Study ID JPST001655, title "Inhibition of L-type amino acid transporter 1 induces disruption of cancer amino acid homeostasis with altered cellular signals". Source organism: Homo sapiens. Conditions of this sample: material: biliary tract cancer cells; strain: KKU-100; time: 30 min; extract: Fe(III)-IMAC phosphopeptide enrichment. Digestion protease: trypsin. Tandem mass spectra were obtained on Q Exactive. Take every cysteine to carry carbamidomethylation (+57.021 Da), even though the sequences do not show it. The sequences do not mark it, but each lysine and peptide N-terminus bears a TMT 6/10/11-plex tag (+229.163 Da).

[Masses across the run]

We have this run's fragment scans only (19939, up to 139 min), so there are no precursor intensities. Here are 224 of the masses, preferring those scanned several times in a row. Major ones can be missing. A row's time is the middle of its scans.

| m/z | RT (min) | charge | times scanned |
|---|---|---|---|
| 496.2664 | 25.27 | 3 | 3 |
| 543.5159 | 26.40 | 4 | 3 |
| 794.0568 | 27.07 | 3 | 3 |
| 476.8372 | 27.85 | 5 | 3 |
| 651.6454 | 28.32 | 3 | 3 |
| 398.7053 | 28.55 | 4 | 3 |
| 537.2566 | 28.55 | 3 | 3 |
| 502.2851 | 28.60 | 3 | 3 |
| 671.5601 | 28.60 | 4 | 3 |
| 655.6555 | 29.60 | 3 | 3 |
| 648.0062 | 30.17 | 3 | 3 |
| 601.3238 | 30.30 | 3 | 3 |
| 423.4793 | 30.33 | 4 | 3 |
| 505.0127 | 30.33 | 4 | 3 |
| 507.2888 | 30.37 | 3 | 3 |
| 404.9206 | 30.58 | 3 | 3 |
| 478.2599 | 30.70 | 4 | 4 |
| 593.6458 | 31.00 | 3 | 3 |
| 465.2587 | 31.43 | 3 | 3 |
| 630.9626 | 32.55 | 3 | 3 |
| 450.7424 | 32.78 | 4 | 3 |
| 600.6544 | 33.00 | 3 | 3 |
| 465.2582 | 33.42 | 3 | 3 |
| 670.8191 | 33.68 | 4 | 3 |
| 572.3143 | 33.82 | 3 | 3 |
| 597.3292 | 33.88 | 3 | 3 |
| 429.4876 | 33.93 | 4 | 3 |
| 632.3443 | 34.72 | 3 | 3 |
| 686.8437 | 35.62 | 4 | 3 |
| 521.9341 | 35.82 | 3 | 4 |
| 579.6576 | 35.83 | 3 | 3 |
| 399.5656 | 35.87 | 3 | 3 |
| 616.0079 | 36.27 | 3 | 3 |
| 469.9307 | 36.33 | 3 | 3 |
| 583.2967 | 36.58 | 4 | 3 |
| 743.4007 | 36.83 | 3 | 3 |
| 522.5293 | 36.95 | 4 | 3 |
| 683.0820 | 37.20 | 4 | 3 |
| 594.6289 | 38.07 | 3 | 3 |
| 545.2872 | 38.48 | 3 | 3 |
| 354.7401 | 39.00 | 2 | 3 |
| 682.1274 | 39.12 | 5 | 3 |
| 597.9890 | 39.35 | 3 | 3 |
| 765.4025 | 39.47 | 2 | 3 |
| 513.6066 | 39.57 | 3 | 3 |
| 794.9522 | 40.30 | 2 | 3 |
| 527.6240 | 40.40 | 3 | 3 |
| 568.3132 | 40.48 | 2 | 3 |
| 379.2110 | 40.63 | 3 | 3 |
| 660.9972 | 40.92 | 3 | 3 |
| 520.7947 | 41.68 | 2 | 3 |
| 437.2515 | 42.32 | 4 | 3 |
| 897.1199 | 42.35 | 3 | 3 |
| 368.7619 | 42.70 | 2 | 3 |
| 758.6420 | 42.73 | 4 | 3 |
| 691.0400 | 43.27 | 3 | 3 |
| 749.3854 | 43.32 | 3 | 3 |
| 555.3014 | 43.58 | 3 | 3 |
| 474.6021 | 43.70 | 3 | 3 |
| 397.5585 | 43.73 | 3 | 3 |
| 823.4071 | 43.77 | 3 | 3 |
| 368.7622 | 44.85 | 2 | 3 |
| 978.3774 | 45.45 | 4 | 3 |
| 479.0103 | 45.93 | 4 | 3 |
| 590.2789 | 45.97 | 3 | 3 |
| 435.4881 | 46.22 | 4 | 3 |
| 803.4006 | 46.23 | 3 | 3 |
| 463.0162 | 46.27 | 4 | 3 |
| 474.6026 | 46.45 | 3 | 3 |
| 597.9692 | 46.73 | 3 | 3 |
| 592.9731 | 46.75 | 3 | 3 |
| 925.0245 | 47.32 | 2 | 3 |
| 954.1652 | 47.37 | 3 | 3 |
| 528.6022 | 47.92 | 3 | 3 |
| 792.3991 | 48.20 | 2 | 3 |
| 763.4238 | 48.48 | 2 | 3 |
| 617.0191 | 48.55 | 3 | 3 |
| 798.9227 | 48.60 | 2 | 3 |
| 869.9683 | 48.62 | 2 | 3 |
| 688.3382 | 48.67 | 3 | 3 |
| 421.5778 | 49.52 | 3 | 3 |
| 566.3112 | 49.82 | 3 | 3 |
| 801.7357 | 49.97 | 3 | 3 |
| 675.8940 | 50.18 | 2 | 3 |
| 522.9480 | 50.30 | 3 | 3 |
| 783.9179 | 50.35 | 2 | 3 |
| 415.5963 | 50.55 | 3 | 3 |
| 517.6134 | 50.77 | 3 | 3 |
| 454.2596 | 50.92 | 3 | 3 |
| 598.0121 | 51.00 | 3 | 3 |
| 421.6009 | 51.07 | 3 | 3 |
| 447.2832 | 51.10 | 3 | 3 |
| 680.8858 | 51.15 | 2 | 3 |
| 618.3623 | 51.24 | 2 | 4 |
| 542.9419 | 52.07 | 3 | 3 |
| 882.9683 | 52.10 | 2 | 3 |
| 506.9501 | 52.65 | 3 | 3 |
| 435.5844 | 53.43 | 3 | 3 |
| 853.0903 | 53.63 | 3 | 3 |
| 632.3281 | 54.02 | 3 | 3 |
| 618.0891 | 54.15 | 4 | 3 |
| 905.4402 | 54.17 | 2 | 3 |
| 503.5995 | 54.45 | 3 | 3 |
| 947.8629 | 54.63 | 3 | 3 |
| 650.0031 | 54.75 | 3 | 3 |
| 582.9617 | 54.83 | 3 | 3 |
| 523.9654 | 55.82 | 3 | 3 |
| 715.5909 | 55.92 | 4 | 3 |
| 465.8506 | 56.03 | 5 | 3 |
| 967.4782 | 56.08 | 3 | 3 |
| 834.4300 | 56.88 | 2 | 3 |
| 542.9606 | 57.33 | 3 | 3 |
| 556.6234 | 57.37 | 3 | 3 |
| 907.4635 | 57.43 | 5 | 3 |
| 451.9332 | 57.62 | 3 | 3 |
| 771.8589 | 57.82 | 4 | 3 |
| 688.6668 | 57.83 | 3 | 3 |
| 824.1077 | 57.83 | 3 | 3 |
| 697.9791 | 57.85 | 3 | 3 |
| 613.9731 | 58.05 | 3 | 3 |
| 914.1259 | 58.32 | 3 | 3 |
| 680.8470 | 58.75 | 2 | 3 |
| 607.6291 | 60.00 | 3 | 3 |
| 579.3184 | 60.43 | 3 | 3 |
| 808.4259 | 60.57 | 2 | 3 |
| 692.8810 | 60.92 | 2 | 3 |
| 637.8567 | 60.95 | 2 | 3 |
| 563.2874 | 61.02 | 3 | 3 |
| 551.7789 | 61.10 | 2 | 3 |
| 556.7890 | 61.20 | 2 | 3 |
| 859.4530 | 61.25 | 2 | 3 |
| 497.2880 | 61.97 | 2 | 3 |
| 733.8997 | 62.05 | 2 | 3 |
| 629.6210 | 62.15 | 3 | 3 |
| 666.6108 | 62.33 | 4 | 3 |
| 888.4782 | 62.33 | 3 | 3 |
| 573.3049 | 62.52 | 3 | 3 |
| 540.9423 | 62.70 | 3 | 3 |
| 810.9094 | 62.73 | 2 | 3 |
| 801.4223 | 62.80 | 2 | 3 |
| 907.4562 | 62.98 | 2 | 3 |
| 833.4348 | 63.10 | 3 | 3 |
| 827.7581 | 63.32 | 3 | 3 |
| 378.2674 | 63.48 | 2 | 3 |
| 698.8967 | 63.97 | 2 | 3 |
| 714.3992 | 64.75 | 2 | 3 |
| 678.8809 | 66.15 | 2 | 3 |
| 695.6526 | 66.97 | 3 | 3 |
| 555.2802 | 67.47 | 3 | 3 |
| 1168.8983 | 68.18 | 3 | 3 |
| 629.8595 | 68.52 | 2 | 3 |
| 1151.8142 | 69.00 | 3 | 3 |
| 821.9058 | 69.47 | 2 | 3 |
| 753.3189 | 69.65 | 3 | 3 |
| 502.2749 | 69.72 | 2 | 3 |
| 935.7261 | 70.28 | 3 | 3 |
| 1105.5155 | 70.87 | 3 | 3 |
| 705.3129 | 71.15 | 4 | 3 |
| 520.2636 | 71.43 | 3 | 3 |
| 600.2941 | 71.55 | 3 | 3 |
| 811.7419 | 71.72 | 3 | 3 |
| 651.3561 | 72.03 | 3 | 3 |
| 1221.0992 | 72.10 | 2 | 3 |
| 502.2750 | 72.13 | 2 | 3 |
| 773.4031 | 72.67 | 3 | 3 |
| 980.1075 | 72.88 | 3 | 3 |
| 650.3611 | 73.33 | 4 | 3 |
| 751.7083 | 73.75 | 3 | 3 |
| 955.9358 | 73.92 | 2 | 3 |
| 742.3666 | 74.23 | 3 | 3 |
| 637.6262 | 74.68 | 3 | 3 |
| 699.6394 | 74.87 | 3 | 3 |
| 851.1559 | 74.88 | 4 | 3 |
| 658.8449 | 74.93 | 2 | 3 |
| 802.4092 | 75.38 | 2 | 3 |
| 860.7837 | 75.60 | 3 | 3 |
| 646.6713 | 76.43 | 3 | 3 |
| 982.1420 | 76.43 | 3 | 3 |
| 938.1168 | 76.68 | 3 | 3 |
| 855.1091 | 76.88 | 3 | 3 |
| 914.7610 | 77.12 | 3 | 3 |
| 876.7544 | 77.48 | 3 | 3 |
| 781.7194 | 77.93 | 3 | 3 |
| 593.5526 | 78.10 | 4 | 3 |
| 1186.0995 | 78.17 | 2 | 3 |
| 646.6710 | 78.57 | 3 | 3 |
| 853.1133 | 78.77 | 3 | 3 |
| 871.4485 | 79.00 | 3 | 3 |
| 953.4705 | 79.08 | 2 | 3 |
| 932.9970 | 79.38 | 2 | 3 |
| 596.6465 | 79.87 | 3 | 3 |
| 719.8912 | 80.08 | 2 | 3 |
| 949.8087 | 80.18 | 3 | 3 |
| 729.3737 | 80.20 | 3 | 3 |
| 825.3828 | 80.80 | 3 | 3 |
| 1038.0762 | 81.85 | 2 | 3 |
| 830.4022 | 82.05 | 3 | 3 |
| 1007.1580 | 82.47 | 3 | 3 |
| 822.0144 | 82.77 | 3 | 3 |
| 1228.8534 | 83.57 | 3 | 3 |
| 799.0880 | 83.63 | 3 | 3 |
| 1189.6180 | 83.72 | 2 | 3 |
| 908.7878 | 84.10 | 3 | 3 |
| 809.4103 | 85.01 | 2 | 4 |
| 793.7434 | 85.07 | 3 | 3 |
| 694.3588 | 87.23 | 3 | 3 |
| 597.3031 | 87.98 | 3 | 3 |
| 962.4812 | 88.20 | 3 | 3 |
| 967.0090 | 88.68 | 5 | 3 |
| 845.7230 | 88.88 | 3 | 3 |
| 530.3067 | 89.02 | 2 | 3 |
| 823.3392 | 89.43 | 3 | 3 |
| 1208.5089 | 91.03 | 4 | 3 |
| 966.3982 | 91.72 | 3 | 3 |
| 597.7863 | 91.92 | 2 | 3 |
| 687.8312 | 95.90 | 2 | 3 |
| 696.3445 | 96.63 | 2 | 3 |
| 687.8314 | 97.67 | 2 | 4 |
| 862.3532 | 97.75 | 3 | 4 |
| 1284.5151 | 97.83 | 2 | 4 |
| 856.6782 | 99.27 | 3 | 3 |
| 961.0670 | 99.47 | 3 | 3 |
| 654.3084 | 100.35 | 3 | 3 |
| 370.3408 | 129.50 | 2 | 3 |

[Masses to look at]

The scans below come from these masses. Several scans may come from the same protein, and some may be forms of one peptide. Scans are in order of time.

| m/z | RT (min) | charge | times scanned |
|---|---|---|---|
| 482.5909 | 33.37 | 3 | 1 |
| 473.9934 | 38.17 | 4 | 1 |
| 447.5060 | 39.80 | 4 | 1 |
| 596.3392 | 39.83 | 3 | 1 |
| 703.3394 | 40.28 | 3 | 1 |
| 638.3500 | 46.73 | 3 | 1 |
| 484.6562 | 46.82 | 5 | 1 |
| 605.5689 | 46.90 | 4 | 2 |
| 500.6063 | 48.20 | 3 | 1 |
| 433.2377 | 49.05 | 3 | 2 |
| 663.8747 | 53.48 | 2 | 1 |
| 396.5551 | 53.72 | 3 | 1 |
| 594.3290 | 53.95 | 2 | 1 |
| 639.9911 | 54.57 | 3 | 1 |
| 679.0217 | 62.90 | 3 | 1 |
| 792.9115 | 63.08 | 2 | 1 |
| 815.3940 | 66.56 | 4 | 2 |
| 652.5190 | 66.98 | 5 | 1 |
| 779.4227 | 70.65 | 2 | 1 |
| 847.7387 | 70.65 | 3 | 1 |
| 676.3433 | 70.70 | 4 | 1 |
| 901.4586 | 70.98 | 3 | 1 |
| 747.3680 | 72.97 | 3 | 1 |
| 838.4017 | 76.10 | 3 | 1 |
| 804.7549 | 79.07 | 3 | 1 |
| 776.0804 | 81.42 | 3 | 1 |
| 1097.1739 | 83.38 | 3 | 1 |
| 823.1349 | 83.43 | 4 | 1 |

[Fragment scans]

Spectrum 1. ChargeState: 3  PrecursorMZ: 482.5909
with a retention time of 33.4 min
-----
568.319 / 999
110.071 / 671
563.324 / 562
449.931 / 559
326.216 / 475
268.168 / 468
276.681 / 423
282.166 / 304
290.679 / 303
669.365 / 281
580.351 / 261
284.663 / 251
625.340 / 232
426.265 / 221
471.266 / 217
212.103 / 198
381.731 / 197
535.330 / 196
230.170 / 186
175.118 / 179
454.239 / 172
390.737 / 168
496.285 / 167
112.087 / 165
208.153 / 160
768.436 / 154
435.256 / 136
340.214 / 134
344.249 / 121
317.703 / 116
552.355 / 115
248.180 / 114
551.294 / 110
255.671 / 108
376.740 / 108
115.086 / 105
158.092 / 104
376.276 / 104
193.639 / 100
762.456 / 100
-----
Ions assigned: y1 = 175.118 | b1^2+ = 193.639 | b3 = 580.351 | b3^2+ = 290.679 | b4^2+ = 340.214 | b5^2+ = 390.737 | b7^2+ = 496.285 | y1-NH3 = 158.092 | y4-H3PO4 = 471.266 | y5-H3PO4 = 568.319 | y5-H3PO4^2+ = 284.663 | y6-H3PO4 = 669.365 | y7-H3PO4 = 768.436 | b2-NH3 = 426.265 | b3-NH3 = 563.324 | b3-NH3^2+ = 282.166 | b5-H2O = 762.456 | b5-H2O^2+ = 381.731 | a3 = 552.355 | precursor-H3PO4^3+ = 449.931 | internal-PN = 212.103 | immonium H = 110.071 | immonium R-NH3 = 112.087 | tag ion = 230.170
Top candidate: RGHVTPNLS[+79.9663]R
Assignment confidence: confident
Competing matches: none found
Source protein: Protein Aster-A (GRAMD1A, Q96CP6)

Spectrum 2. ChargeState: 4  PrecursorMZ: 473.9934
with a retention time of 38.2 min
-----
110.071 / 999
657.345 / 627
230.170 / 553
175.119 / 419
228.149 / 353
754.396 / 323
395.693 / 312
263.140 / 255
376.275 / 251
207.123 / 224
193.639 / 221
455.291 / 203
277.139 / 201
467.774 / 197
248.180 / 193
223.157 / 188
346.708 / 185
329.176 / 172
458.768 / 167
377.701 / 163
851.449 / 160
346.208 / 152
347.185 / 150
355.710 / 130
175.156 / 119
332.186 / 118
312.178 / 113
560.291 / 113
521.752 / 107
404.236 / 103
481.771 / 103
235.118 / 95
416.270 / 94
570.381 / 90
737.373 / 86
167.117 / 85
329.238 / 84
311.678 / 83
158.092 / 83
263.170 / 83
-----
Ions assigned: y1 = 175.119 | y2 = 312.178 | y4 = 560.291 | y5 = 657.345 | y5^2+ = 329.176 | y6 = 754.396 | y6^2+ = 377.701 | y7 = 851.449 | b1^2+ = 193.639 | b2^2+ = 277.139 | b7^2+ = 521.752 | y1-NH3 = 158.092 | y6-NH3 = 737.373 | b2-H3PO4 = 455.291 | b2-H3PO4^2+ = 228.149 | b5-H3PO4^2+ = 355.710 | b5-H2O^2+ = 395.693 | b6-H3PO4^2+ = 404.236 | internal-PH-CO = 207.123 | internal-PH = 235.118 | immonium H = 110.071 | tag ion = 230.170
Top candidate: RS[+79.9663]PASPHPPPFTHR
Assignment confidence: confident
Competing matches: none found
Source protein: Cytoplasmic polyadenylation element-binding protein 4 (CPEB4, Q17RY0)

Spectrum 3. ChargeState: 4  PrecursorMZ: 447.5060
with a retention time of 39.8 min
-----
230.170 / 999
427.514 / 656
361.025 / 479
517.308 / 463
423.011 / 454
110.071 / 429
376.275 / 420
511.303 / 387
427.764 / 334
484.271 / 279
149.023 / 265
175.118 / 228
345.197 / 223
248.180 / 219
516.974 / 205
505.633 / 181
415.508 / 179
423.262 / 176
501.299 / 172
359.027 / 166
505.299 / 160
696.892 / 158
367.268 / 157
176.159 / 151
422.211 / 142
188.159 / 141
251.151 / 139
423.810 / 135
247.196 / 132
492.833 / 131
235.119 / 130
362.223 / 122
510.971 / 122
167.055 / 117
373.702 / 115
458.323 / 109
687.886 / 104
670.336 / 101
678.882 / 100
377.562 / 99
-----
Ions assigned: y1 = 376.275 | y2^2+ = 367.268 | y3^2+ = 423.810 | b1 = 345.197 | b2 = 501.299 | b2^2+ = 251.151 | y4-H3PO4^2+ = 458.323 | b2-NH3 = 484.271 | b4-NH3 = 670.336 | b6-H3PO4^2+ = 422.211 | precursor-H3PO4^4+ = 423.011 | tag ion = 230.170 | precursor-H3PO4^4+ isotope = 423.262
Top candidate: DREGSS[+79.9663]LKK
Assignment confidence: fairly confident
Competing matches: DREGS[+79.9663]SLKK (doubtful)
The doubt is over which residue is modified.
Source protein: Elongin-A (ELOA, Q14241)

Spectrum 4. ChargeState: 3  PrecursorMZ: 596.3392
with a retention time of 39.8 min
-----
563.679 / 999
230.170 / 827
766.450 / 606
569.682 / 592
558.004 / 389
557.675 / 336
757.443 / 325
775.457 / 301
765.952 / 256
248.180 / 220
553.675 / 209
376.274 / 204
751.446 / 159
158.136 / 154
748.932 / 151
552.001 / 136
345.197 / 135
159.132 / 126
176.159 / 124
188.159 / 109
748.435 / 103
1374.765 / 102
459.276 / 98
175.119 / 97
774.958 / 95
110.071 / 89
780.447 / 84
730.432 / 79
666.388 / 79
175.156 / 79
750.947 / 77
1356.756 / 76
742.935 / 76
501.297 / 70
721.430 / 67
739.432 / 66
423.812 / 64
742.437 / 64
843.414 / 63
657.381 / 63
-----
Same neutral mass as scan 3, at another charge and at about the same time. Shared peaks include that scan's b1, b2, y1 and y3^2+.
Ions assigned: y1 = 376.274 | y3^2+ = 423.812 | b1 = 345.197 | b2 = 501.297 | b6-H3PO4 = 843.414 | b8-H3PO4^2+ = 657.381 | precursor-H3PO4^3+ = 563.679 | tag ion = 230.170
Top candidate: DREGSS[+79.9663]LKK
Assignment confidence: leaning
Competing matches: DREGS[+79.9663]SLKK (doubtful)
The doubt is over which residue is modified.
Source protein: Elongin-A (ELOA, Q14241)

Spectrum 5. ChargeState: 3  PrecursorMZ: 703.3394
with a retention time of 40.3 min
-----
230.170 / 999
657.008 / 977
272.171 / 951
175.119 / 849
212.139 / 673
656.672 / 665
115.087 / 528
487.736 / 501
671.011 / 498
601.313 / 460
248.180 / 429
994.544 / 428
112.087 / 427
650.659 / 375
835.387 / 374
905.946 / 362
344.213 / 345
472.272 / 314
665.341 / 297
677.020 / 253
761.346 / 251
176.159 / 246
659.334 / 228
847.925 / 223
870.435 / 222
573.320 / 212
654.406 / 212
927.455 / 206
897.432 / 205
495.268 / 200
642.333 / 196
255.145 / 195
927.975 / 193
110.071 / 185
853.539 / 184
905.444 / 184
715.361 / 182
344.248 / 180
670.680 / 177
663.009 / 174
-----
Ions assigned: y1 = 175.119 | y2 = 272.171 | b1 = 344.213 | b2 = 472.272 | b3 = 601.313 | b4 = 761.346 | b6^2+ = 487.736 | y2-NH3 = 255.145 | a3 = 573.320 | precursor-H3PO4^3+ = 670.680 | immonium R-NH3 = 112.087 | tag ion = 230.170
Top candidate: NQECGRPFPRPTS[+79.9663]PR
Assignment confidence: fairly confident
Competing matches: NQECGRPFPRPT[+79.9663]SPR (doubtful)
The doubt is over which residue is modified.
Source protein: Pleckstrin homology domain-containing family A member 4 (PLEKHA4, Q9H4M7)

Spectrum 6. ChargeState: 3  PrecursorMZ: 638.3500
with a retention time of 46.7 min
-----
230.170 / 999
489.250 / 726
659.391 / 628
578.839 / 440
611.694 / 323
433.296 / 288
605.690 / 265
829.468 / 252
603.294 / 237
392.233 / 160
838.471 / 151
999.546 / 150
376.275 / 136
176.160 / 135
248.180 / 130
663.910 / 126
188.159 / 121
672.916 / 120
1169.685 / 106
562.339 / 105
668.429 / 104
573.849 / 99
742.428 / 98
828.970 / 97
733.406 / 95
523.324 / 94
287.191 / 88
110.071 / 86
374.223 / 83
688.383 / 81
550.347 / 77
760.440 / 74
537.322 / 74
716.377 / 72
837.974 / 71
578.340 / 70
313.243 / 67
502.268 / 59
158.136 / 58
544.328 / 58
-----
Ions assigned: y1 = 376.275 | y2 = 433.296 | y3 = 562.339 | y4 = 659.391 | b1 = 287.191 | b2 = 374.223 | y3-H2O = 544.328 | y5-H3PO4 = 742.428 | y6-H3PO4^2+ = 550.347 | y8-H3PO4^2+ = 663.910 | tag ion = 230.170
Top candidate: GSNNLKT[+79.9663]PEGK as its M+1 isotope
Assignment confidence: leaning
Competing matches: GS[+79.9663]N[+0.9840]NLKTPEGK (doubtful)
Source protein: Elongin-A (ELOA, Q14241)

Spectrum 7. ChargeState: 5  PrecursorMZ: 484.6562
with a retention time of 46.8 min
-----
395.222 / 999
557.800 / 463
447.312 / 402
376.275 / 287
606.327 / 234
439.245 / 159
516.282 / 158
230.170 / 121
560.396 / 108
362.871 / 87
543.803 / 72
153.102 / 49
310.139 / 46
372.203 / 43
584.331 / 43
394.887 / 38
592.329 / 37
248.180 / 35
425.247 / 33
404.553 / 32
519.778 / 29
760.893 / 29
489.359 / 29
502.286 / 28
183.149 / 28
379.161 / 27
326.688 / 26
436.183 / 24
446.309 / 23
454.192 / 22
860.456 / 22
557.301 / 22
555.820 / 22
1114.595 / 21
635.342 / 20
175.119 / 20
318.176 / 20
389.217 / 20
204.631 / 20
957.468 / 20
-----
Ions assigned: y1 = 376.275 | y2 = 447.312 | y3 = 560.396 | y9^2+ = 555.820 | b3^2+ = 326.688 | b6^2+ = 439.245 | b8^2+ = 516.282 | b3-NH3 = 635.342 | b3-NH3^2+ = 318.176 | b6-NH3 = 860.456 | b9-H3PO4 = 1114.595 | b9-H3PO4^2+ = 557.800 | b10-H3PO4^2+ = 606.327 | b13-H3PO4^2+ = 760.893 | internal-PPD = 310.139 | internal-PPDSG = 454.192 | tag ion = 230.170
Top candidate: HERPAGPGT[+79.9663]PPPDSGPLAK
Assignment confidence: confident
Competing matches: none found
Source protein: eIF-2-alpha kinase GCN2 (EIF2AK4, Q9P2K8)

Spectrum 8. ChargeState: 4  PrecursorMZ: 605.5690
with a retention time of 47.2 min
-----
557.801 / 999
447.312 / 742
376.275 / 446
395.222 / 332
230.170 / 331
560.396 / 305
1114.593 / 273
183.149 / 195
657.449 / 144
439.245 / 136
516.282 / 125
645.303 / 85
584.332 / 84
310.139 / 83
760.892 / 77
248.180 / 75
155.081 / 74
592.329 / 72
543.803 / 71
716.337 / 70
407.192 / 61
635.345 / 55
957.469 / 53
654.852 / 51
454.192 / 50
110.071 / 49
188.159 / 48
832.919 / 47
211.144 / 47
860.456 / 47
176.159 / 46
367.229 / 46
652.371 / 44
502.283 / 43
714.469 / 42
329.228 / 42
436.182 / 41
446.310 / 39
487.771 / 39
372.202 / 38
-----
Same neutral mass as scan 7, at another charge and at about the same time. The peaks in common include scan 7's b6^2+, b8^2+, y1, y2 and y3.
Ions assigned: y1 = 376.275 | y2 = 447.312 | y3 = 560.396 | y4 = 657.449 | y4^2+ = 329.228 | y5 = 714.469 | b1 = 367.229 | b3 = 652.371 | b6^2+ = 439.245 | b7^2+ = 487.771 | b8^2+ = 516.282 | b3-NH3 = 635.345 | b6-NH3 = 860.456 | b9-H3PO4 = 1114.593 | b9-H3PO4^2+ = 557.801 | b11-H3PO4^2+ = 654.852 | b13-H3PO4^2+ = 760.892 | b15-H3PO4^2+ = 832.919 | internal-GP = 155.081 | internal-PL-CO = 183.149 | internal-PL = 211.144 | internal-PPD = 310.139 | internal-PPPD = 407.192 | internal-PPDSG = 454.192 | immonium H = 110.071 | tag ion = 230.170
Top candidate: HERPAGPGT[+79.9663]PPPDSGPLAK
Assignment confidence: confident
Competing matches: none found
Source protein: eIF-2-alpha kinase GCN2 (EIF2AK4, Q9P2K8)

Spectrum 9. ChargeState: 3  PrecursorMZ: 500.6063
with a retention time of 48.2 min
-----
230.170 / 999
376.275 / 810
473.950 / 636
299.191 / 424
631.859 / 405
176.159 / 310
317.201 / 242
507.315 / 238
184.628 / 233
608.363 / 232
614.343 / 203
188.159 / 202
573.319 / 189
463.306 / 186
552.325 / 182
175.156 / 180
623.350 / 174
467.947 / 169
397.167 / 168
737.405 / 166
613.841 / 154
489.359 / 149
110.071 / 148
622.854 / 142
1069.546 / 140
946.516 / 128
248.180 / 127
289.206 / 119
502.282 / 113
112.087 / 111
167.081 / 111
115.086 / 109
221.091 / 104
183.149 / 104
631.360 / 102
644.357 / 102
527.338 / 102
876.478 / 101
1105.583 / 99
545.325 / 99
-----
Ions assigned: y1 = 376.275 | y2 = 507.315 | y3 = 608.363 | y4 = 737.405 | y7^2+ = 552.325 | b1 = 397.167 | y5-NH3 = 876.478 | precursor-H3PO4^3+ = 467.947 | immonium R-NH3 = 112.087 | tag ion = 230.170
Top candidate: S[+79.9663]PIRETMK
Assignment confidence: confident
Competing matches: none found
Source protein: Centrosomal P4.1-associated protein (CPAP, Q9HC77)

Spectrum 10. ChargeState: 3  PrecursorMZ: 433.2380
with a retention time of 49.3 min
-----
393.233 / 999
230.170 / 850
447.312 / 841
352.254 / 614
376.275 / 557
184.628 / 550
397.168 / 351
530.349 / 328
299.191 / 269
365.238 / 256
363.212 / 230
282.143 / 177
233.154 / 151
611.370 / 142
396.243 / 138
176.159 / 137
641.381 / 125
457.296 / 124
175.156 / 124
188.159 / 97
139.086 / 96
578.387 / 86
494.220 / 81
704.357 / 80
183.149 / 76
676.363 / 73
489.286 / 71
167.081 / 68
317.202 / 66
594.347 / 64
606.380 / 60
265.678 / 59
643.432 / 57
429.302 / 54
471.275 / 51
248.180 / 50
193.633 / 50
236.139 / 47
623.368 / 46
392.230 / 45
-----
Ions assigned: y1 = 376.275 | y2 = 447.312 | y3 = 594.347 | b1 = 397.168 | b2 = 494.220 | b4 = 704.357 | y2-H2O = 429.302 | y3-CH4SO = 530.349 | y4-CH4SO = 643.432 | b2-H3PO4 = 396.243 | b4-H3PO4 = 606.380 | a4 = 676.363 | tag ion = 230.170
Top candidate: S[+79.9663]PPLM[+15.9949]AK
Assignment confidence: confident
Competing matches: none found
Source protein: DENN domain-containing protein 4C (DENND4C, Q5VZ89)

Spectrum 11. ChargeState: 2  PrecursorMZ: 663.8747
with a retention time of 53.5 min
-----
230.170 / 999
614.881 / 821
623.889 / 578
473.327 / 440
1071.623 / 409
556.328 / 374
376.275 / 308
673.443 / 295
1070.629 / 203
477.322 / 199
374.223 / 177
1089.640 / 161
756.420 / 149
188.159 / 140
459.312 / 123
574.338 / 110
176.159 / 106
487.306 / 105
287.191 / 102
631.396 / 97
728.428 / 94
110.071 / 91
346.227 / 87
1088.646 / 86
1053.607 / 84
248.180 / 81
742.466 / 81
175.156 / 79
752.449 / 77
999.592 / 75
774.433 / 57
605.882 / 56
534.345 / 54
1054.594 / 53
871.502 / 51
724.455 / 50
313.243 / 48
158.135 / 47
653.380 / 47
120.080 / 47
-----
Ions assigned: y1 = 376.275 | y2 = 477.322 | y4 = 673.443 | b1 = 287.191 | b2 = 374.223 | b3 = 487.306 | y5-H3PO4 = 742.466 | b4-H3PO4 = 556.328 | b5-H3PO4 = 653.380 | b6-H3PO4 = 752.449 | a2 = 346.227 | a3 = 459.312 | precursor-H3PO4^2+ = 614.881 | tag ion = 230.170
Top candidate: GSLS[+79.9663]PVTK
Assignment confidence: confident
Competing matches: none found
Source protein: Glutamate receptor-interacting protein 1 (GRIP1, Q9Y3R0)

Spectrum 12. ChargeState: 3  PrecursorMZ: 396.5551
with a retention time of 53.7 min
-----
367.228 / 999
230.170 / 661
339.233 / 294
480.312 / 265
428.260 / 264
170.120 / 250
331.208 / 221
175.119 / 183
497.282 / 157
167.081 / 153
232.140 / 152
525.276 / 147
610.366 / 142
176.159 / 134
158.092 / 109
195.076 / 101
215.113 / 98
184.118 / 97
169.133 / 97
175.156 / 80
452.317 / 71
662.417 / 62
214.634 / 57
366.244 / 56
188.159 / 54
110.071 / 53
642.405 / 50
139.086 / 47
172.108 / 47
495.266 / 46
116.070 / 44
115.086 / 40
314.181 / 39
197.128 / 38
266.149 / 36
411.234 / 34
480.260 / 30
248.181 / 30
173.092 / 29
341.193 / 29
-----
Ions assigned: y1 = 175.119 | y2 = 232.140 | y3 = 331.208 | y4 = 428.260 | y4^2+ = 214.634 | b1 = 367.228 | b1^2+ = 184.118 | b2 = 480.312 | y1-NH3 = 158.092 | y2-NH3 = 215.113 | y3-NH3 = 314.181 | y4-NH3 = 411.234 | y5-H3PO4 = 497.282 | y6-H3PO4 = 610.366 | b4-H3PO4 = 662.417 | a1 = 339.233 | a2 = 452.317 | internal-PV-CO = 169.133 | internal-PV = 197.128 | immonium H = 110.071 | tag ion = 230.170
Top candidate: HLLS[+79.9663]PVGR
Assignment confidence: confident
Competing matches: none found
Source protein: Sphingomyelin phosphodiesterase 4 (SMPD4, Q9NXE4)

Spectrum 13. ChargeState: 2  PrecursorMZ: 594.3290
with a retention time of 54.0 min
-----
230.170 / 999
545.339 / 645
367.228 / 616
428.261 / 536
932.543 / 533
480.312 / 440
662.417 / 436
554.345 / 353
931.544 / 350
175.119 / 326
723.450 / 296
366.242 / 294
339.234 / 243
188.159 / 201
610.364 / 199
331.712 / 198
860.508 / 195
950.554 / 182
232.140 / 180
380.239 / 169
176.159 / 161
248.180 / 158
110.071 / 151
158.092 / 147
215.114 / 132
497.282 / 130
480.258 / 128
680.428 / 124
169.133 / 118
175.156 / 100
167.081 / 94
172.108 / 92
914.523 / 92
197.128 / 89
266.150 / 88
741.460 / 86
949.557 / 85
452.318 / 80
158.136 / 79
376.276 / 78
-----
The same neutral mass as scan 12, at another charge and at about the same time. Shared peaks include scan 12's b1, b2, y1, y2 and y4.
Ions assigned: y1 = 175.119 | y2 = 232.140 | y4 = 428.261 | b1 = 367.228 | b2 = 480.312 | y1-NH3 = 158.092 | y2-NH3 = 215.114 | y5-H3PO4 = 497.282 | y6-H3PO4 = 610.364 | y7-H3PO4 = 723.450 | b4-H3PO4 = 662.417 | b4-H3PO4^2+ = 331.712 | b5-H3PO4^2+ = 380.239 | a1 = 339.234 | a2 = 452.318 | precursor-H3PO4^2+ = 545.339 | internal-PV-CO = 169.133 | internal-PV = 197.128 | immonium H = 110.071 | tag ion = 230.170
Top candidate: HLLS[+79.9663]PVGR
Assignment confidence: confident
Competing matches: none found
Source protein: Sphingomyelin phosphodiesterase 4 (SMPD4, Q9NXE4)

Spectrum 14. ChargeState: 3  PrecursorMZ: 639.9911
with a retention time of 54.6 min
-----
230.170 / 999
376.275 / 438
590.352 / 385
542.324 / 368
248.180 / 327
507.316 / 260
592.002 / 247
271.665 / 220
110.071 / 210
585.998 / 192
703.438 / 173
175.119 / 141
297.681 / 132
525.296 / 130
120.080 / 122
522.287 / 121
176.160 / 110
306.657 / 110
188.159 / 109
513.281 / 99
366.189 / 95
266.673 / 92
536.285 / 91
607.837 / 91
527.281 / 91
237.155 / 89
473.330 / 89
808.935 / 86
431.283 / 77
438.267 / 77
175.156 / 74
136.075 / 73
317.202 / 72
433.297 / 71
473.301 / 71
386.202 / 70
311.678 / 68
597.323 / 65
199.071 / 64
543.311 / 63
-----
Ions assigned: y1 = 376.275 | y2 = 507.316 | b1 = 317.202 | b2 = 473.301 | b2^2+ = 237.155 | y3-CH4SO = 590.352 | y4-CH4SO = 703.438 | b3-H3PO4 = 542.324 | b3-H3PO4^2+ = 271.665 | b8-H3PO4^2+ = 527.281 | tag ion = 230.170
Top candidate: SRS[+79.9663]PPTSELM[+15.9949]MK
Assignment confidence: fairly confident
Competing matches: none found
Source protein: Centrosomal P4.1-associated protein (CPAP, Q9HC77)

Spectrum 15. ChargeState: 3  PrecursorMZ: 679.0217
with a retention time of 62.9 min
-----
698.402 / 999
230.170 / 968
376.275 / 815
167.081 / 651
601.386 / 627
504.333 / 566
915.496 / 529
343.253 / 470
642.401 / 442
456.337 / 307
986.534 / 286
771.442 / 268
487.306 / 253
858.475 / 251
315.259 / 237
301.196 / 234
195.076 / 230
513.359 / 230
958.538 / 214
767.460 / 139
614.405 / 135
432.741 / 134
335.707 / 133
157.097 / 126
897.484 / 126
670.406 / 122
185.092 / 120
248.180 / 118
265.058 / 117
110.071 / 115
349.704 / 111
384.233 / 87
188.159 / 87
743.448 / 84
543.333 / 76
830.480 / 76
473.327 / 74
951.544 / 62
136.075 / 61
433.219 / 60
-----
Ions assigned: y1 = 376.275 | y2 = 504.333 | y3 = 601.386 | y3^2+ = 301.196 | y5^2+ = 433.219 | b1 = 343.253 | b2 = 456.337 | b3 = 513.359 | b4 = 642.401 | b5 = 771.442 | b6 = 858.475 | b7 = 915.496 | b8 = 986.534 | y2-NH3 = 487.306 | y4-H3PO4 = 670.406 | y4-H3PO4^2+ = 335.707 | y5-H3PO4 = 767.460 | y5-H3PO4^2+ = 384.233 | y7-H3PO4 = 951.544 | b7-H2O = 897.484 | a1 = 315.259 | a4 = 614.405 | a5 = 743.448 | a6 = 830.480 | a8 = 958.538 | internal-PS-CO = 157.097 | internal-PS-H2O = 167.081 | internal-PS = 185.092 | internal-PS[+79.9663] = 265.058 | tag ion = 230.170
Top candidate: ILGEESGAPSPS[+79.9663]PQK
Assignment confidence: confident
Competing matches: none found
Source protein: Serine/threonine-protein kinase TAO2 (TAOK2, Q9UL54)

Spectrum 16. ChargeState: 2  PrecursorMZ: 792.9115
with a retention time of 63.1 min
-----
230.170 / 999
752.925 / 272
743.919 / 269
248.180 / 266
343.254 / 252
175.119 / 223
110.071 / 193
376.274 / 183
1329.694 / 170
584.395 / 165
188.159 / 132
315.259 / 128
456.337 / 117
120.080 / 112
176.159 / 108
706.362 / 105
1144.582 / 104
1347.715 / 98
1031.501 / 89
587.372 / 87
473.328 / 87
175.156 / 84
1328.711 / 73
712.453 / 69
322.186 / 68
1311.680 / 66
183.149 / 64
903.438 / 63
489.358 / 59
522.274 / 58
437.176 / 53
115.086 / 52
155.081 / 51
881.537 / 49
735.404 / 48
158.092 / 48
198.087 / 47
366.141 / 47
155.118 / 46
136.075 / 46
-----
Ions assigned: y1 = 175.119 | y2 = 322.186 | y6 = 706.362 | b1 = 343.254 | b2 = 456.337 | b3 = 584.395 | b4 = 712.453 | y1-NH3 = 158.092 | y8-H3PO4 = 903.438 | y9-H3PO4 = 1031.501 | y10-H3PO4 = 1144.582 | a1 = 315.259 | precursor-H3PO4^2+ = 743.919 | immonium F = 120.080 | tag ion = 230.170
Top candidate: LLQQS[+79.9663]GAQQFR
Assignment confidence: confident
Competing matches: none found
Source protein: UAP56-interacting factor (FYTTD1, Q96QD9)

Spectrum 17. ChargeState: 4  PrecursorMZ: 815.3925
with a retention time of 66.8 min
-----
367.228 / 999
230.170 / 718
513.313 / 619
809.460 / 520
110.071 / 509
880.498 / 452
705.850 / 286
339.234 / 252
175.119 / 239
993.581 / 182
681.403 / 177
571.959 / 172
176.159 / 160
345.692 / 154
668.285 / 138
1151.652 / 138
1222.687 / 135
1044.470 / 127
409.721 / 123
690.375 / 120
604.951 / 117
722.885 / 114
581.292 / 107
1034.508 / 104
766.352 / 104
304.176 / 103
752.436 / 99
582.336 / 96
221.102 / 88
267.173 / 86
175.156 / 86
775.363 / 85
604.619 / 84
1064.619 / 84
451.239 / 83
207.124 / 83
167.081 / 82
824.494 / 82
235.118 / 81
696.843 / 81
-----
Ions assigned: y1 = 175.119 | y5 = 513.313 | b1 = 367.228 | b4 = 690.375 | b4^2+ = 345.692 | b5^2+ = 409.721 | y6-H3PO4 = 582.336 | y7-H3PO4 = 681.403 | y8-H3PO4 = 752.436 | y9-H3PO4 = 809.460 | y10-H3PO4 = 880.498 | y11-H3PO4 = 993.581 | y12-H3PO4 = 1064.619 | y13-H3PO4 = 1151.652 | y14-H3PO4 = 1222.687 | b6-H2O^2+ = 451.239 | a1 = 339.234 | internal-PH-CO = 207.124 | internal-PH = 235.118 | immonium H = 110.071 | tag ion = 230.170
Top candidate: HPPEQTNGVHT[+79.9663]PPHVASALAGAVS[+79.9663]PGALR as its M+1 isotope
Assignment confidence: tentative
Competing matches: HPPEQT[+79.9663]NGVHTPPHVASALAGAVS[+79.9663]PGALR as its M+1 isotope (doubtful)
The doubt is over which residue is modified.
Source protein: F-box only protein 42 (FBXO42, Q6P3S6), if the peptide is right

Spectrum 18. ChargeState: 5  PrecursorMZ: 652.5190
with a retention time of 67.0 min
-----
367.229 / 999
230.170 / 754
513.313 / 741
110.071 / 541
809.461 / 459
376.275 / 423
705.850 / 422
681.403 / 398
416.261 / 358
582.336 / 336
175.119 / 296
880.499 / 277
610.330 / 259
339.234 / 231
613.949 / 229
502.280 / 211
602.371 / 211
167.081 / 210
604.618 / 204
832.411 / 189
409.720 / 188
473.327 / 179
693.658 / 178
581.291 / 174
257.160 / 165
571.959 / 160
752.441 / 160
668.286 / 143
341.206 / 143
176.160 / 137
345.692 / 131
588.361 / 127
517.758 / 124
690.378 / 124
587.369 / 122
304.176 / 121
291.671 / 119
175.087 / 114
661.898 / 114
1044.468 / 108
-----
Ions assigned: y1 = 175.119 | y4 = 416.261 | y5 = 513.313 | y5^2+ = 257.160 | b1 = 367.229 | b4 = 690.378 | b4^2+ = 345.692 | b5^2+ = 409.720 | y6-H3PO4 = 582.336 | y6-H3PO4^2+ = 291.671 | y7-H3PO4 = 681.403 | y7-H3PO4^2+ = 341.206 | y8-H3PO4 = 752.441 | y8-H2O = 832.411 | y9-H3PO4 = 809.461 | y10-H3PO4 = 880.499 | a1 = 339.234 | internal-PPHVA = 502.280 | immonium H = 110.071 | tag ion = 230.170
Top candidate: HPPEQTNGVHT[+79.9663]PPHVASALAGAVS[+79.9663]PGALR as its M+1 isotope
Assignment confidence: tentative
Competing matches: HPPEQT[+79.9663]NGVHTPPHVASALAGAVS[+79.9663]PGALR as its M+1 isotope (doubtful)
The doubt is over which residue is modified.
Source protein: F-box only protein 42 (FBXO42, Q6P3S6), if the peptide is right

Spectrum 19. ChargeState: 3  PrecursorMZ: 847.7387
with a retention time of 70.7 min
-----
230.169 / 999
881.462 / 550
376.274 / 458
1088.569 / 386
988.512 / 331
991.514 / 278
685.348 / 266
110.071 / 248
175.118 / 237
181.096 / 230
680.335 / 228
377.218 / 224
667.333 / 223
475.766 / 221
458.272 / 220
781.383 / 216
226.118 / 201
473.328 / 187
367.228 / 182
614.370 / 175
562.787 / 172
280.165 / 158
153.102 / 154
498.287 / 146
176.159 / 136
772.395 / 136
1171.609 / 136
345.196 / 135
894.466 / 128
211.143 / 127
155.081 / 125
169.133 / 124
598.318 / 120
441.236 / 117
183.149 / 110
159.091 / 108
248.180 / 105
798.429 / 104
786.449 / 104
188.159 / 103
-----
Ions assigned: y1 = 175.118 | y6 = 680.335 | y7 = 781.383 | y8 = 894.466 | y9 = 991.514 | y10 = 1088.569 | b1 = 367.228 | b4 = 598.318 | b5 = 685.348 | b6 = 798.429 | y11-H3PO4 = 1171.609 | b5-H2O = 667.333 | b7-H3PO4 = 881.462 | b7-H3PO4^2+ = 441.236 | immonium H = 110.071 | tag ion = 230.169
Top candidate: HSSGSLT[+79.9663]PPVT[+79.9663]PPITPSSSFR
Assignment confidence: confident
Competing matches: none found
Source protein: Juxtaposed with another zinc finger protein 1 (JAZF1, Q86VZ6)

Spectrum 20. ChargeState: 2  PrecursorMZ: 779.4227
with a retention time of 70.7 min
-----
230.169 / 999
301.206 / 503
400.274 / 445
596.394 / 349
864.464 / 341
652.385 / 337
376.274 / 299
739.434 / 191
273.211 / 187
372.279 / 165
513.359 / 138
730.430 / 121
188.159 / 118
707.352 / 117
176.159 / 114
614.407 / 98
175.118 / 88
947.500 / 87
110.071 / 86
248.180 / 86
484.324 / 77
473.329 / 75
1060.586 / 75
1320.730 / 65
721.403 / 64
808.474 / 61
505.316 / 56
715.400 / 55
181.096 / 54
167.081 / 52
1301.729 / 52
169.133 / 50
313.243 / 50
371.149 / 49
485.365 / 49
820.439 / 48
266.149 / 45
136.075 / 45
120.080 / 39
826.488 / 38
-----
Ions assigned: y1 = 376.274 | y2 = 505.316 | y3 = 652.385 | y5 = 864.464 | b1 = 301.206 | b2 = 400.274 | b3 = 513.359 | y6-H3PO4 = 947.500 | y7-H3PO4 = 1060.586 | b4-H3PO4 = 596.394 | b6-H3PO4 = 808.474 | a1 = 273.211 | a2 = 372.279 | a3 = 485.365 | precursor-H3PO4^2+ = 730.430 | immonium F = 120.080 | tag ion = 230.169
Top candidate: AVIT[+79.9663]PDFEK
Assignment confidence: confident
Competing matches: none found
Source protein: Deoxynucleotidyltransferase terminal-interacting protein 2 (DNTTIP2, Q5QJE6)

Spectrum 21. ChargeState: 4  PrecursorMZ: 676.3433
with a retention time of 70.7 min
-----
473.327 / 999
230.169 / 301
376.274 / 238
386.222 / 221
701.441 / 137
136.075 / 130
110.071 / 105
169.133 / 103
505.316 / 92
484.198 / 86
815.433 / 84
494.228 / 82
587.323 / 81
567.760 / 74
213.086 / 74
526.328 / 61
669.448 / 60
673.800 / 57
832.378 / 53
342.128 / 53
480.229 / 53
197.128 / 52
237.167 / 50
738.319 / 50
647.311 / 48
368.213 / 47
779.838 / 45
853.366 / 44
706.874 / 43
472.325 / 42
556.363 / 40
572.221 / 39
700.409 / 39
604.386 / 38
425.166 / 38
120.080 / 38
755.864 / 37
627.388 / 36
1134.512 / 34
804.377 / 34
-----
Ions assigned: y1 = 376.274 | y2 = 505.316 | y3 = 604.386 | y4 = 701.441 | b11^2+ = 755.864 | b3-H3PO4 = 526.328 | b9-H2O^2+ = 647.311 | b11-H3PO4^2+ = 706.874 | immonium F = 120.080 | immonium Y = 136.075 | tag ion = 230.169
Top candidate: RAS[+79.9663]PNLFSEAQYQEAPVEK
Assignment confidence: tentative
Competing matches: RASPNLFS[+79.9663]EAQYQEAPVEK (doubtful)
The doubt is over which residue is modified.
Source protein: Centrosomal P4.1-associated protein (CPAP, Q9HC77)

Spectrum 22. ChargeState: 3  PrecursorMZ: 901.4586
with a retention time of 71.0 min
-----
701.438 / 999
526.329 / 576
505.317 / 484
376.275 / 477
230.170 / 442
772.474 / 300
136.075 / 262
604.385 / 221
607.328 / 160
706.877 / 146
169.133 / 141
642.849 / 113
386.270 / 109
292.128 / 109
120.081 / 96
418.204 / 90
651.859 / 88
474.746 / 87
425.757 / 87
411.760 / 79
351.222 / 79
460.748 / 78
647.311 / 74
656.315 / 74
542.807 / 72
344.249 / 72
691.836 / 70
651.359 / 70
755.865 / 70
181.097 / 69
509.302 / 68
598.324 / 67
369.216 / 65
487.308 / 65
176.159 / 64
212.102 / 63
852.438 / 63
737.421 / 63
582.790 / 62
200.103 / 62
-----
Ions assigned: y1 = 376.275 | y2 = 505.317 | y3 = 604.385 | y4 = 701.438 | y4^2+ = 351.222 | y5 = 772.474 | b1 = 386.270 | b5^2+ = 418.204 | b6^2+ = 474.746 | b9^2+ = 656.315 | b10^2+ = 691.836 | b11^2+ = 755.865 | y2-H2O = 487.308 | b3-H3PO4 = 526.329 | b5-H3PO4 = 737.421 | b5-H3PO4^2+ = 369.216 | b6-H3PO4^2+ = 425.757 | b8-H3PO4^2+ = 542.807 | b8-H2O^2+ = 582.790 | b9-H3PO4^2+ = 607.328 | b9-H2O^2+ = 647.311 | b10-H3PO4^2+ = 642.849 | b11-H3PO4^2+ = 706.877 | b13-H3PO4^2+ = 852.438 | internal-AQ = 200.103 | internal-PN = 212.102 | internal-QY = 292.128 | immonium F = 120.081 | immonium Y = 136.075 | tag ion = 230.170
Top candidate: RAS[+79.9663]PNLFSEAQYQEAPVEK
Assignment confidence: confident
Competing matches: none found
Source protein: Centrosomal P4.1-associated protein (CPAP, Q9HC77)

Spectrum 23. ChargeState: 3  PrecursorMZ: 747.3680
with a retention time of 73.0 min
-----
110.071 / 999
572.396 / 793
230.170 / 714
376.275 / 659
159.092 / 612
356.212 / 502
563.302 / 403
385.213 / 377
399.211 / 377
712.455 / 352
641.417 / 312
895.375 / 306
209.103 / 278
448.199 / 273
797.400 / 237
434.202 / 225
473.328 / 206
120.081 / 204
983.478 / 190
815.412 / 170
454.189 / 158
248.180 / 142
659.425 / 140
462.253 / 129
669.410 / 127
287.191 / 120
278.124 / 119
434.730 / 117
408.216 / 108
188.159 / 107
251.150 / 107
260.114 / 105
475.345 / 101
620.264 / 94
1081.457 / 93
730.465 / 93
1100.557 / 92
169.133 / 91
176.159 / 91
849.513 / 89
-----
Ions assigned: y1 = 376.275 | y2 = 475.345 | y3 = 572.396 | b1 = 287.191 | b2 = 454.189 | b6 = 895.375 | b7 = 1081.457 | y4-H3PO4 = 641.417 | y5-H3PO4 = 712.455 | y6-H3PO4 = 849.513 | b2-H3PO4 = 356.212 | b4-H2O = 620.264 | b6-H3PO4 = 797.400 | b7-H3PO4 = 983.478 | internal-HA = 209.103 | internal-IH = 251.150 | immonium H = 110.071 | immonium W = 159.092 | tag ion = 230.170
Top candidate: GS[+79.9663]PSQEWVIHAS[+79.9663]PVK
Assignment confidence: confident
Competing matches: none found
Source protein: Kinesin-like protein KIF24 (KIF24, Q5T7B8)

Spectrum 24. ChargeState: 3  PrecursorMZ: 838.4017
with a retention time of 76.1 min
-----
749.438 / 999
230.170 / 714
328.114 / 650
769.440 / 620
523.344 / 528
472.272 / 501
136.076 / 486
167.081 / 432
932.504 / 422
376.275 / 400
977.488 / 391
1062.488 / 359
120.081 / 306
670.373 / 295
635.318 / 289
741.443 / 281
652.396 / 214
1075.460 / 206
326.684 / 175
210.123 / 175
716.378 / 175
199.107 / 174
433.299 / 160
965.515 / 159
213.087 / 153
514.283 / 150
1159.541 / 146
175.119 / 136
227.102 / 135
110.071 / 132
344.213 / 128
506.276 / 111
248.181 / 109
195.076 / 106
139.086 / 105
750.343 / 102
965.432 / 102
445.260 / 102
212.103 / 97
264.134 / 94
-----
Ions assigned: y1 = 175.119 | y4 = 506.276 | y5 = 635.318 | y6 = 750.343 | y8 = 965.432 | y9 = 1062.488 | y10 = 1159.541 | b1 = 344.213 | b2 = 472.272 | b4 = 670.373 | b5 = 769.440 | b6 = 932.504 | a5 = 741.443 | immonium Y = 136.076 | tag ion = 230.170
Top candidate: NQPTVYIAAS[+79.9663]PPNTDELMSR
Assignment confidence: fairly confident
Competing matches: none found
Source protein: TGF-beta-activated kinase 1 and MAP3K7-binding protein 2 (TAB2, Q9NYJ8)

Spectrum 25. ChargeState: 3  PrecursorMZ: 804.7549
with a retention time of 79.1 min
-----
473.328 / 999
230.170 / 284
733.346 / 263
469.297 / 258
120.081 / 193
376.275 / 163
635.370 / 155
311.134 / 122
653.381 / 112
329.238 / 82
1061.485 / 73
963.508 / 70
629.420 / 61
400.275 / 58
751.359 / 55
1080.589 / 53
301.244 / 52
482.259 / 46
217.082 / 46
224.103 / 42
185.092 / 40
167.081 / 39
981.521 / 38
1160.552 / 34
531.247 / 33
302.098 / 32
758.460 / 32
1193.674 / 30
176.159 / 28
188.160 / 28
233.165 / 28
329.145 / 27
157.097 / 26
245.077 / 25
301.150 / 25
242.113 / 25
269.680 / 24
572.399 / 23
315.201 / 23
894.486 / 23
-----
Ions assigned: y1 = 376.275 | y2 = 473.328 | y3 = 572.399 | y4 = 629.420 | y5 = 758.460 | b1 = 329.238 | b2 = 400.275 | b5 = 751.359 | b3-H3PO4 = 469.297 | b5-H3PO4 = 653.381 | b5-H2O = 733.346 | b8-H3PO4 = 894.486 | b9-H3PO4 = 981.521 | b9-H2O = 1061.485 | b10-H3PO4 = 1080.589 | b10-H2O = 1160.552 | b11-H3PO4 = 1193.674 | a1 = 301.244 | internal-GV = 157.097 | internal-PS-H2O = 167.081 | internal-PS = 185.092 | internal-TD = 217.082 | internal-PSG-H2O = 224.103 | internal-PSG = 242.113 | internal-DE = 245.077 | internal-DEG = 302.098 | internal-SPSG = 329.145 | immonium F = 120.081 | tag ion = 230.170
Top candidate: VAS[+79.9663]PSPSGSVLFTDEGVPK
Assignment confidence: confident
Competing matches: none found
Source protein: Isoform 2 of NADH dehydrogenase [ubiquinone] flavoprotein 3, mitochondrial (NDUFV3, P56181-2)

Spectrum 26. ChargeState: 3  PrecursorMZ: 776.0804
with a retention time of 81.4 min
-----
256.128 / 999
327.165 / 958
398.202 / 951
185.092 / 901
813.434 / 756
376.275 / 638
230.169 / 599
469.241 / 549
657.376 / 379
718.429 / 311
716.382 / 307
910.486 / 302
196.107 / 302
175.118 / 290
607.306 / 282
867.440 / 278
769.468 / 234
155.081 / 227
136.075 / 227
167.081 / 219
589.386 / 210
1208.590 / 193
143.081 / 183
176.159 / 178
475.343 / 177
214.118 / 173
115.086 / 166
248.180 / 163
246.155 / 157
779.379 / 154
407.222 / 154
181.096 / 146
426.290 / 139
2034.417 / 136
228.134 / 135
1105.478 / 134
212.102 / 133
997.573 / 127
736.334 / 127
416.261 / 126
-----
Ions assigned: y1 = 376.275 | y2 = 475.343 | y3 = 589.386 | y4 = 718.429 | y5^2+ = 416.261 | b5 = 867.440 | b2-H3PO4 = 426.290 | b3-H2O = 607.306 | b5-H3PO4 = 769.468 | b7-H3PO4 = 997.573 | tag ion = 230.169
Top candidate: T[+79.9663]ITLEVEPSDTIENVK
Assignment confidence: fairly confident
Competing matches: TIT[+79.9663]LEVEPSDTIENVK (doubtful)
The doubt is over which residue is modified.
Source protein: Ubiquitin-ribosomal protein eL40 fusion protein (UBA52, P62987) (or a close relative)

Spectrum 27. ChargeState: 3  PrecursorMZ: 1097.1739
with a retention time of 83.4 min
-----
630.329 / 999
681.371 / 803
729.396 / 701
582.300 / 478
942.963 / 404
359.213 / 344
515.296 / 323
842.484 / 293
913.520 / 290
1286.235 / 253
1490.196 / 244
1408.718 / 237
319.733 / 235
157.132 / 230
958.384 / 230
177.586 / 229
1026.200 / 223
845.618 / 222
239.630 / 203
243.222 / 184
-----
Ions assigned: b1 = 359.213 | b3 = 515.296 | b4 = 630.329 | b5 = 729.396 | b6 = 842.484 | b7 = 913.520 | y7-H3PO4 = 681.371
Top candidate: EVGDVIALS[+79.9663]DITSSGAADRSQEPS[+79.9663]PVGSR
Assignment confidence: doubtful
Competing matches: EVGDVIALSDITSSGAADRS[+79.9663]QEPS[+79.9663]PVGSR (doubtful); EVGDVIALSDITSS[+79.9663]GAADRSQEPS[+79.9663]PVGSR (doubtful); EVGDVIALSDITS[+79.9663]SGAADRSQEPS[+79.9663]PVGSR (doubtful)
The doubt is over which residue is modified.
Source protein: Protein Aster-A (GRAMD1A, Q96CP6), if the peptide is right

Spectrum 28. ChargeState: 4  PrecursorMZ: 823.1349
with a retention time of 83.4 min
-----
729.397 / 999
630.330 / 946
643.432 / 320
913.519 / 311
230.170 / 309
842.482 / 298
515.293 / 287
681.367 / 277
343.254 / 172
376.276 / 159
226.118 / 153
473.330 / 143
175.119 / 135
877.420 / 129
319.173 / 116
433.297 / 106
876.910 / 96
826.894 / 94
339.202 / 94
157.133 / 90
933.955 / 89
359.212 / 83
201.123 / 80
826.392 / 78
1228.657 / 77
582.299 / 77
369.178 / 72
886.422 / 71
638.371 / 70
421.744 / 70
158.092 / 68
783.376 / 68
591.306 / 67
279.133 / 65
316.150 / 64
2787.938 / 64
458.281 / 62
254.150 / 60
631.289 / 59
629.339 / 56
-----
Ions assigned: y1 = 175.119 | y3 = 319.173 | b1 = 359.212 | b2 = 458.281 | b4 = 630.330 | b5 = 729.397 | b6 = 842.482 | b7 = 913.519 | b10 = 1228.657 | y1-NH3 = 158.092 | y7-H3PO4 = 681.367 | y11-H3PO4^2+ = 591.306 | y11-H2O^2+ = 631.289 | internal-LS = 201.123 | internal-PVG = 254.150 | internal-LSD = 316.150 | tag ion = 230.170
Top candidate: EVGDVIALSDITS[+79.9663]SGAADRSQEPS[+79.9663]PVGSR
Assignment confidence: doubtful
Competing matches: EVGDVIALSDITSSGAADRS[+79.9663]QEPS[+79.9663]PVGSR (doubtful); EVGDVIALSDIT[+79.9663]SSGAADRSQEPS[+79.9663]PVGSR (doubtful); EVGDVIALSDITSS[+79.9663]GAADRSQEPS[+79.9663]PVGSR (doubtful)
The doubt is over which residue is modified.
Source protein: Protein Aster-A (GRAMD1A, Q96CP6)

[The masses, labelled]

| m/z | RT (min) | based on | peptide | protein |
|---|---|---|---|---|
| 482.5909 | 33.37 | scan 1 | RGHVTPNLS[+79.9663]R | GRAMD1A |
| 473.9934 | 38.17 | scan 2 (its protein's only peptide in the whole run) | RS[+79.9663]PASPHPPPFTHR | CPEB4 (rests on one peptide) |
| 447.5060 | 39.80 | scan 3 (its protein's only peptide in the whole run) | DREGSS[+79.9663]LKK (site uncertain) | ELOA (rests on one peptide) |
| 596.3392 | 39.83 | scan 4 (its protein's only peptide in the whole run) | DREGSS[+79.9663]LKK (site uncertain) | ELOA (rests on one peptide) |
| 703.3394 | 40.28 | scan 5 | NQECGRPFPRPTS[+79.9663]PR (site uncertain) | PLEKHA4 |
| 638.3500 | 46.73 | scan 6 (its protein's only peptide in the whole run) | GSNNLKT[+79.9663]PEGK as its M+1 isotope (modification uncertain) | ELOA (rests on one peptide) |
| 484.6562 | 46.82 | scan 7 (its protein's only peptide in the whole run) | HERPAGPGT[+79.9663]PPPDSGPLAK | EIF2AK4 (rests on one peptide) |
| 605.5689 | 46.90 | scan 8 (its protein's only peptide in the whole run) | HERPAGPGT[+79.9663]PPPDSGPLAK | EIF2AK4 (rests on one peptide) |
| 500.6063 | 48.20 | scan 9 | S[+79.9663]PIRETMK | CPAP |
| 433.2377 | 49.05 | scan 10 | S[+79.9663]PPLM[+15.9949]AK | DENND4C |
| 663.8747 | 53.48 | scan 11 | GSLS[+79.9663]PVTK | GRIP1 |
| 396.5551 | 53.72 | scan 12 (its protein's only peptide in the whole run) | HLLS[+79.9663]PVGR | SMPD4 (rests on one peptide) |
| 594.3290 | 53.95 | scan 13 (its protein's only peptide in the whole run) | HLLS[+79.9663]PVGR | SMPD4 (rests on one peptide) |
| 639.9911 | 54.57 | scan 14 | SRS[+79.9663]PPTSELM[+15.9949]MK | CPAP |
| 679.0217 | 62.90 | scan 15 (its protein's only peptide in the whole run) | ILGEESGAPSPS[+79.9663]PQK | TAOK2 (rests on one peptide) |
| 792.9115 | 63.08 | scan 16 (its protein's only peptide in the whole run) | LLQQS[+79.9663]GAQQFR | FYTTD1 (rests on one peptide) |
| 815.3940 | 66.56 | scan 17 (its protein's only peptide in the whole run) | HPPEQTNGVHT[+79.9663]PPHVASALAGAVS[+79.9663]PGALR as its M+1 isotope (only a guess) | FBXO42, if the peptide is right (rests on one peptide) |
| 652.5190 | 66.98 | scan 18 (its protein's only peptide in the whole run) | HPPEQTNGVHT[+79.9663]PPHVASALAGAVS[+79.9663]PGALR as its M+1 isotope (only a guess) | FBXO42, if the peptide is right (rests on one peptide) |
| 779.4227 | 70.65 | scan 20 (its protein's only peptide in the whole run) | AVIT[+79.9663]PDFEK | DNTTIP2 (rests on one peptide) |
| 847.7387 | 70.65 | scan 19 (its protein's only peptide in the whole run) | HSSGSLT[+79.9663]PPVT[+79.9663]PPITPSSSFR | JAZF1 (rests on one peptide) |
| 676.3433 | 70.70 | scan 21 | RAS[+79.9663]PNLFSEAQYQEAPVEK (site uncertain) | CPAP |
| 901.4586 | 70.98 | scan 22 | RAS[+79.9663]PNLFSEAQYQEAPVEK | CPAP |
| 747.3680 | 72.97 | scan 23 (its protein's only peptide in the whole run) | GS[+79.9663]PSQEWVIHAS[+79.9663]PVK | KIF24 (rests on one peptide) |
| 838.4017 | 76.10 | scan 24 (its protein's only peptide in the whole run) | NQPTVYIAAS[+79.9663]PPNTDELMSR | TAB2 (rests on one peptide) |
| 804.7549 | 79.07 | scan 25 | VAS[+79.9663]PSPSGSVLFTDEGVPK | NDUFV3 |
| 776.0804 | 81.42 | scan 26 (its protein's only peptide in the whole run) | T[+79.9663]ITLEVEPSDTIENVK (site uncertain) | UBA52 (or a close relative) (rests on one peptide) |
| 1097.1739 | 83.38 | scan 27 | EVGDVIALS[+79.9663]DITSSGAADRSQEPS[+79.9663]PVGSR (only a guess) | GRAMD1A, if the peptide is right |
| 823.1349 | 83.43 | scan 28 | EVGDVIALSDITS[+79.9663]SGAADRSQEPS[+79.9663]PVGSR (site uncertain) | GRAMD1A |

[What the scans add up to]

- Scans 1 and 28: 2 peptides of Protein Aster-A (GRAMD1A, Q96CP6). These scans cover residues 244-282 of its 724 residues. Scan 27 may belong here too.
- Scans 3, 4 and 6: 2 peptides of Elongin-A (ELOA, Q14241). These scans cover residues 303-311 and 365-375 of its 772 residues.
- Scans 9, 14, 21 and 22: 3 peptides of Centrosomal P4.1-associated protein (CPAP, Q9HC77). These scans cover residues 258-276, 540-547 and 857-868 of its 1338 residues.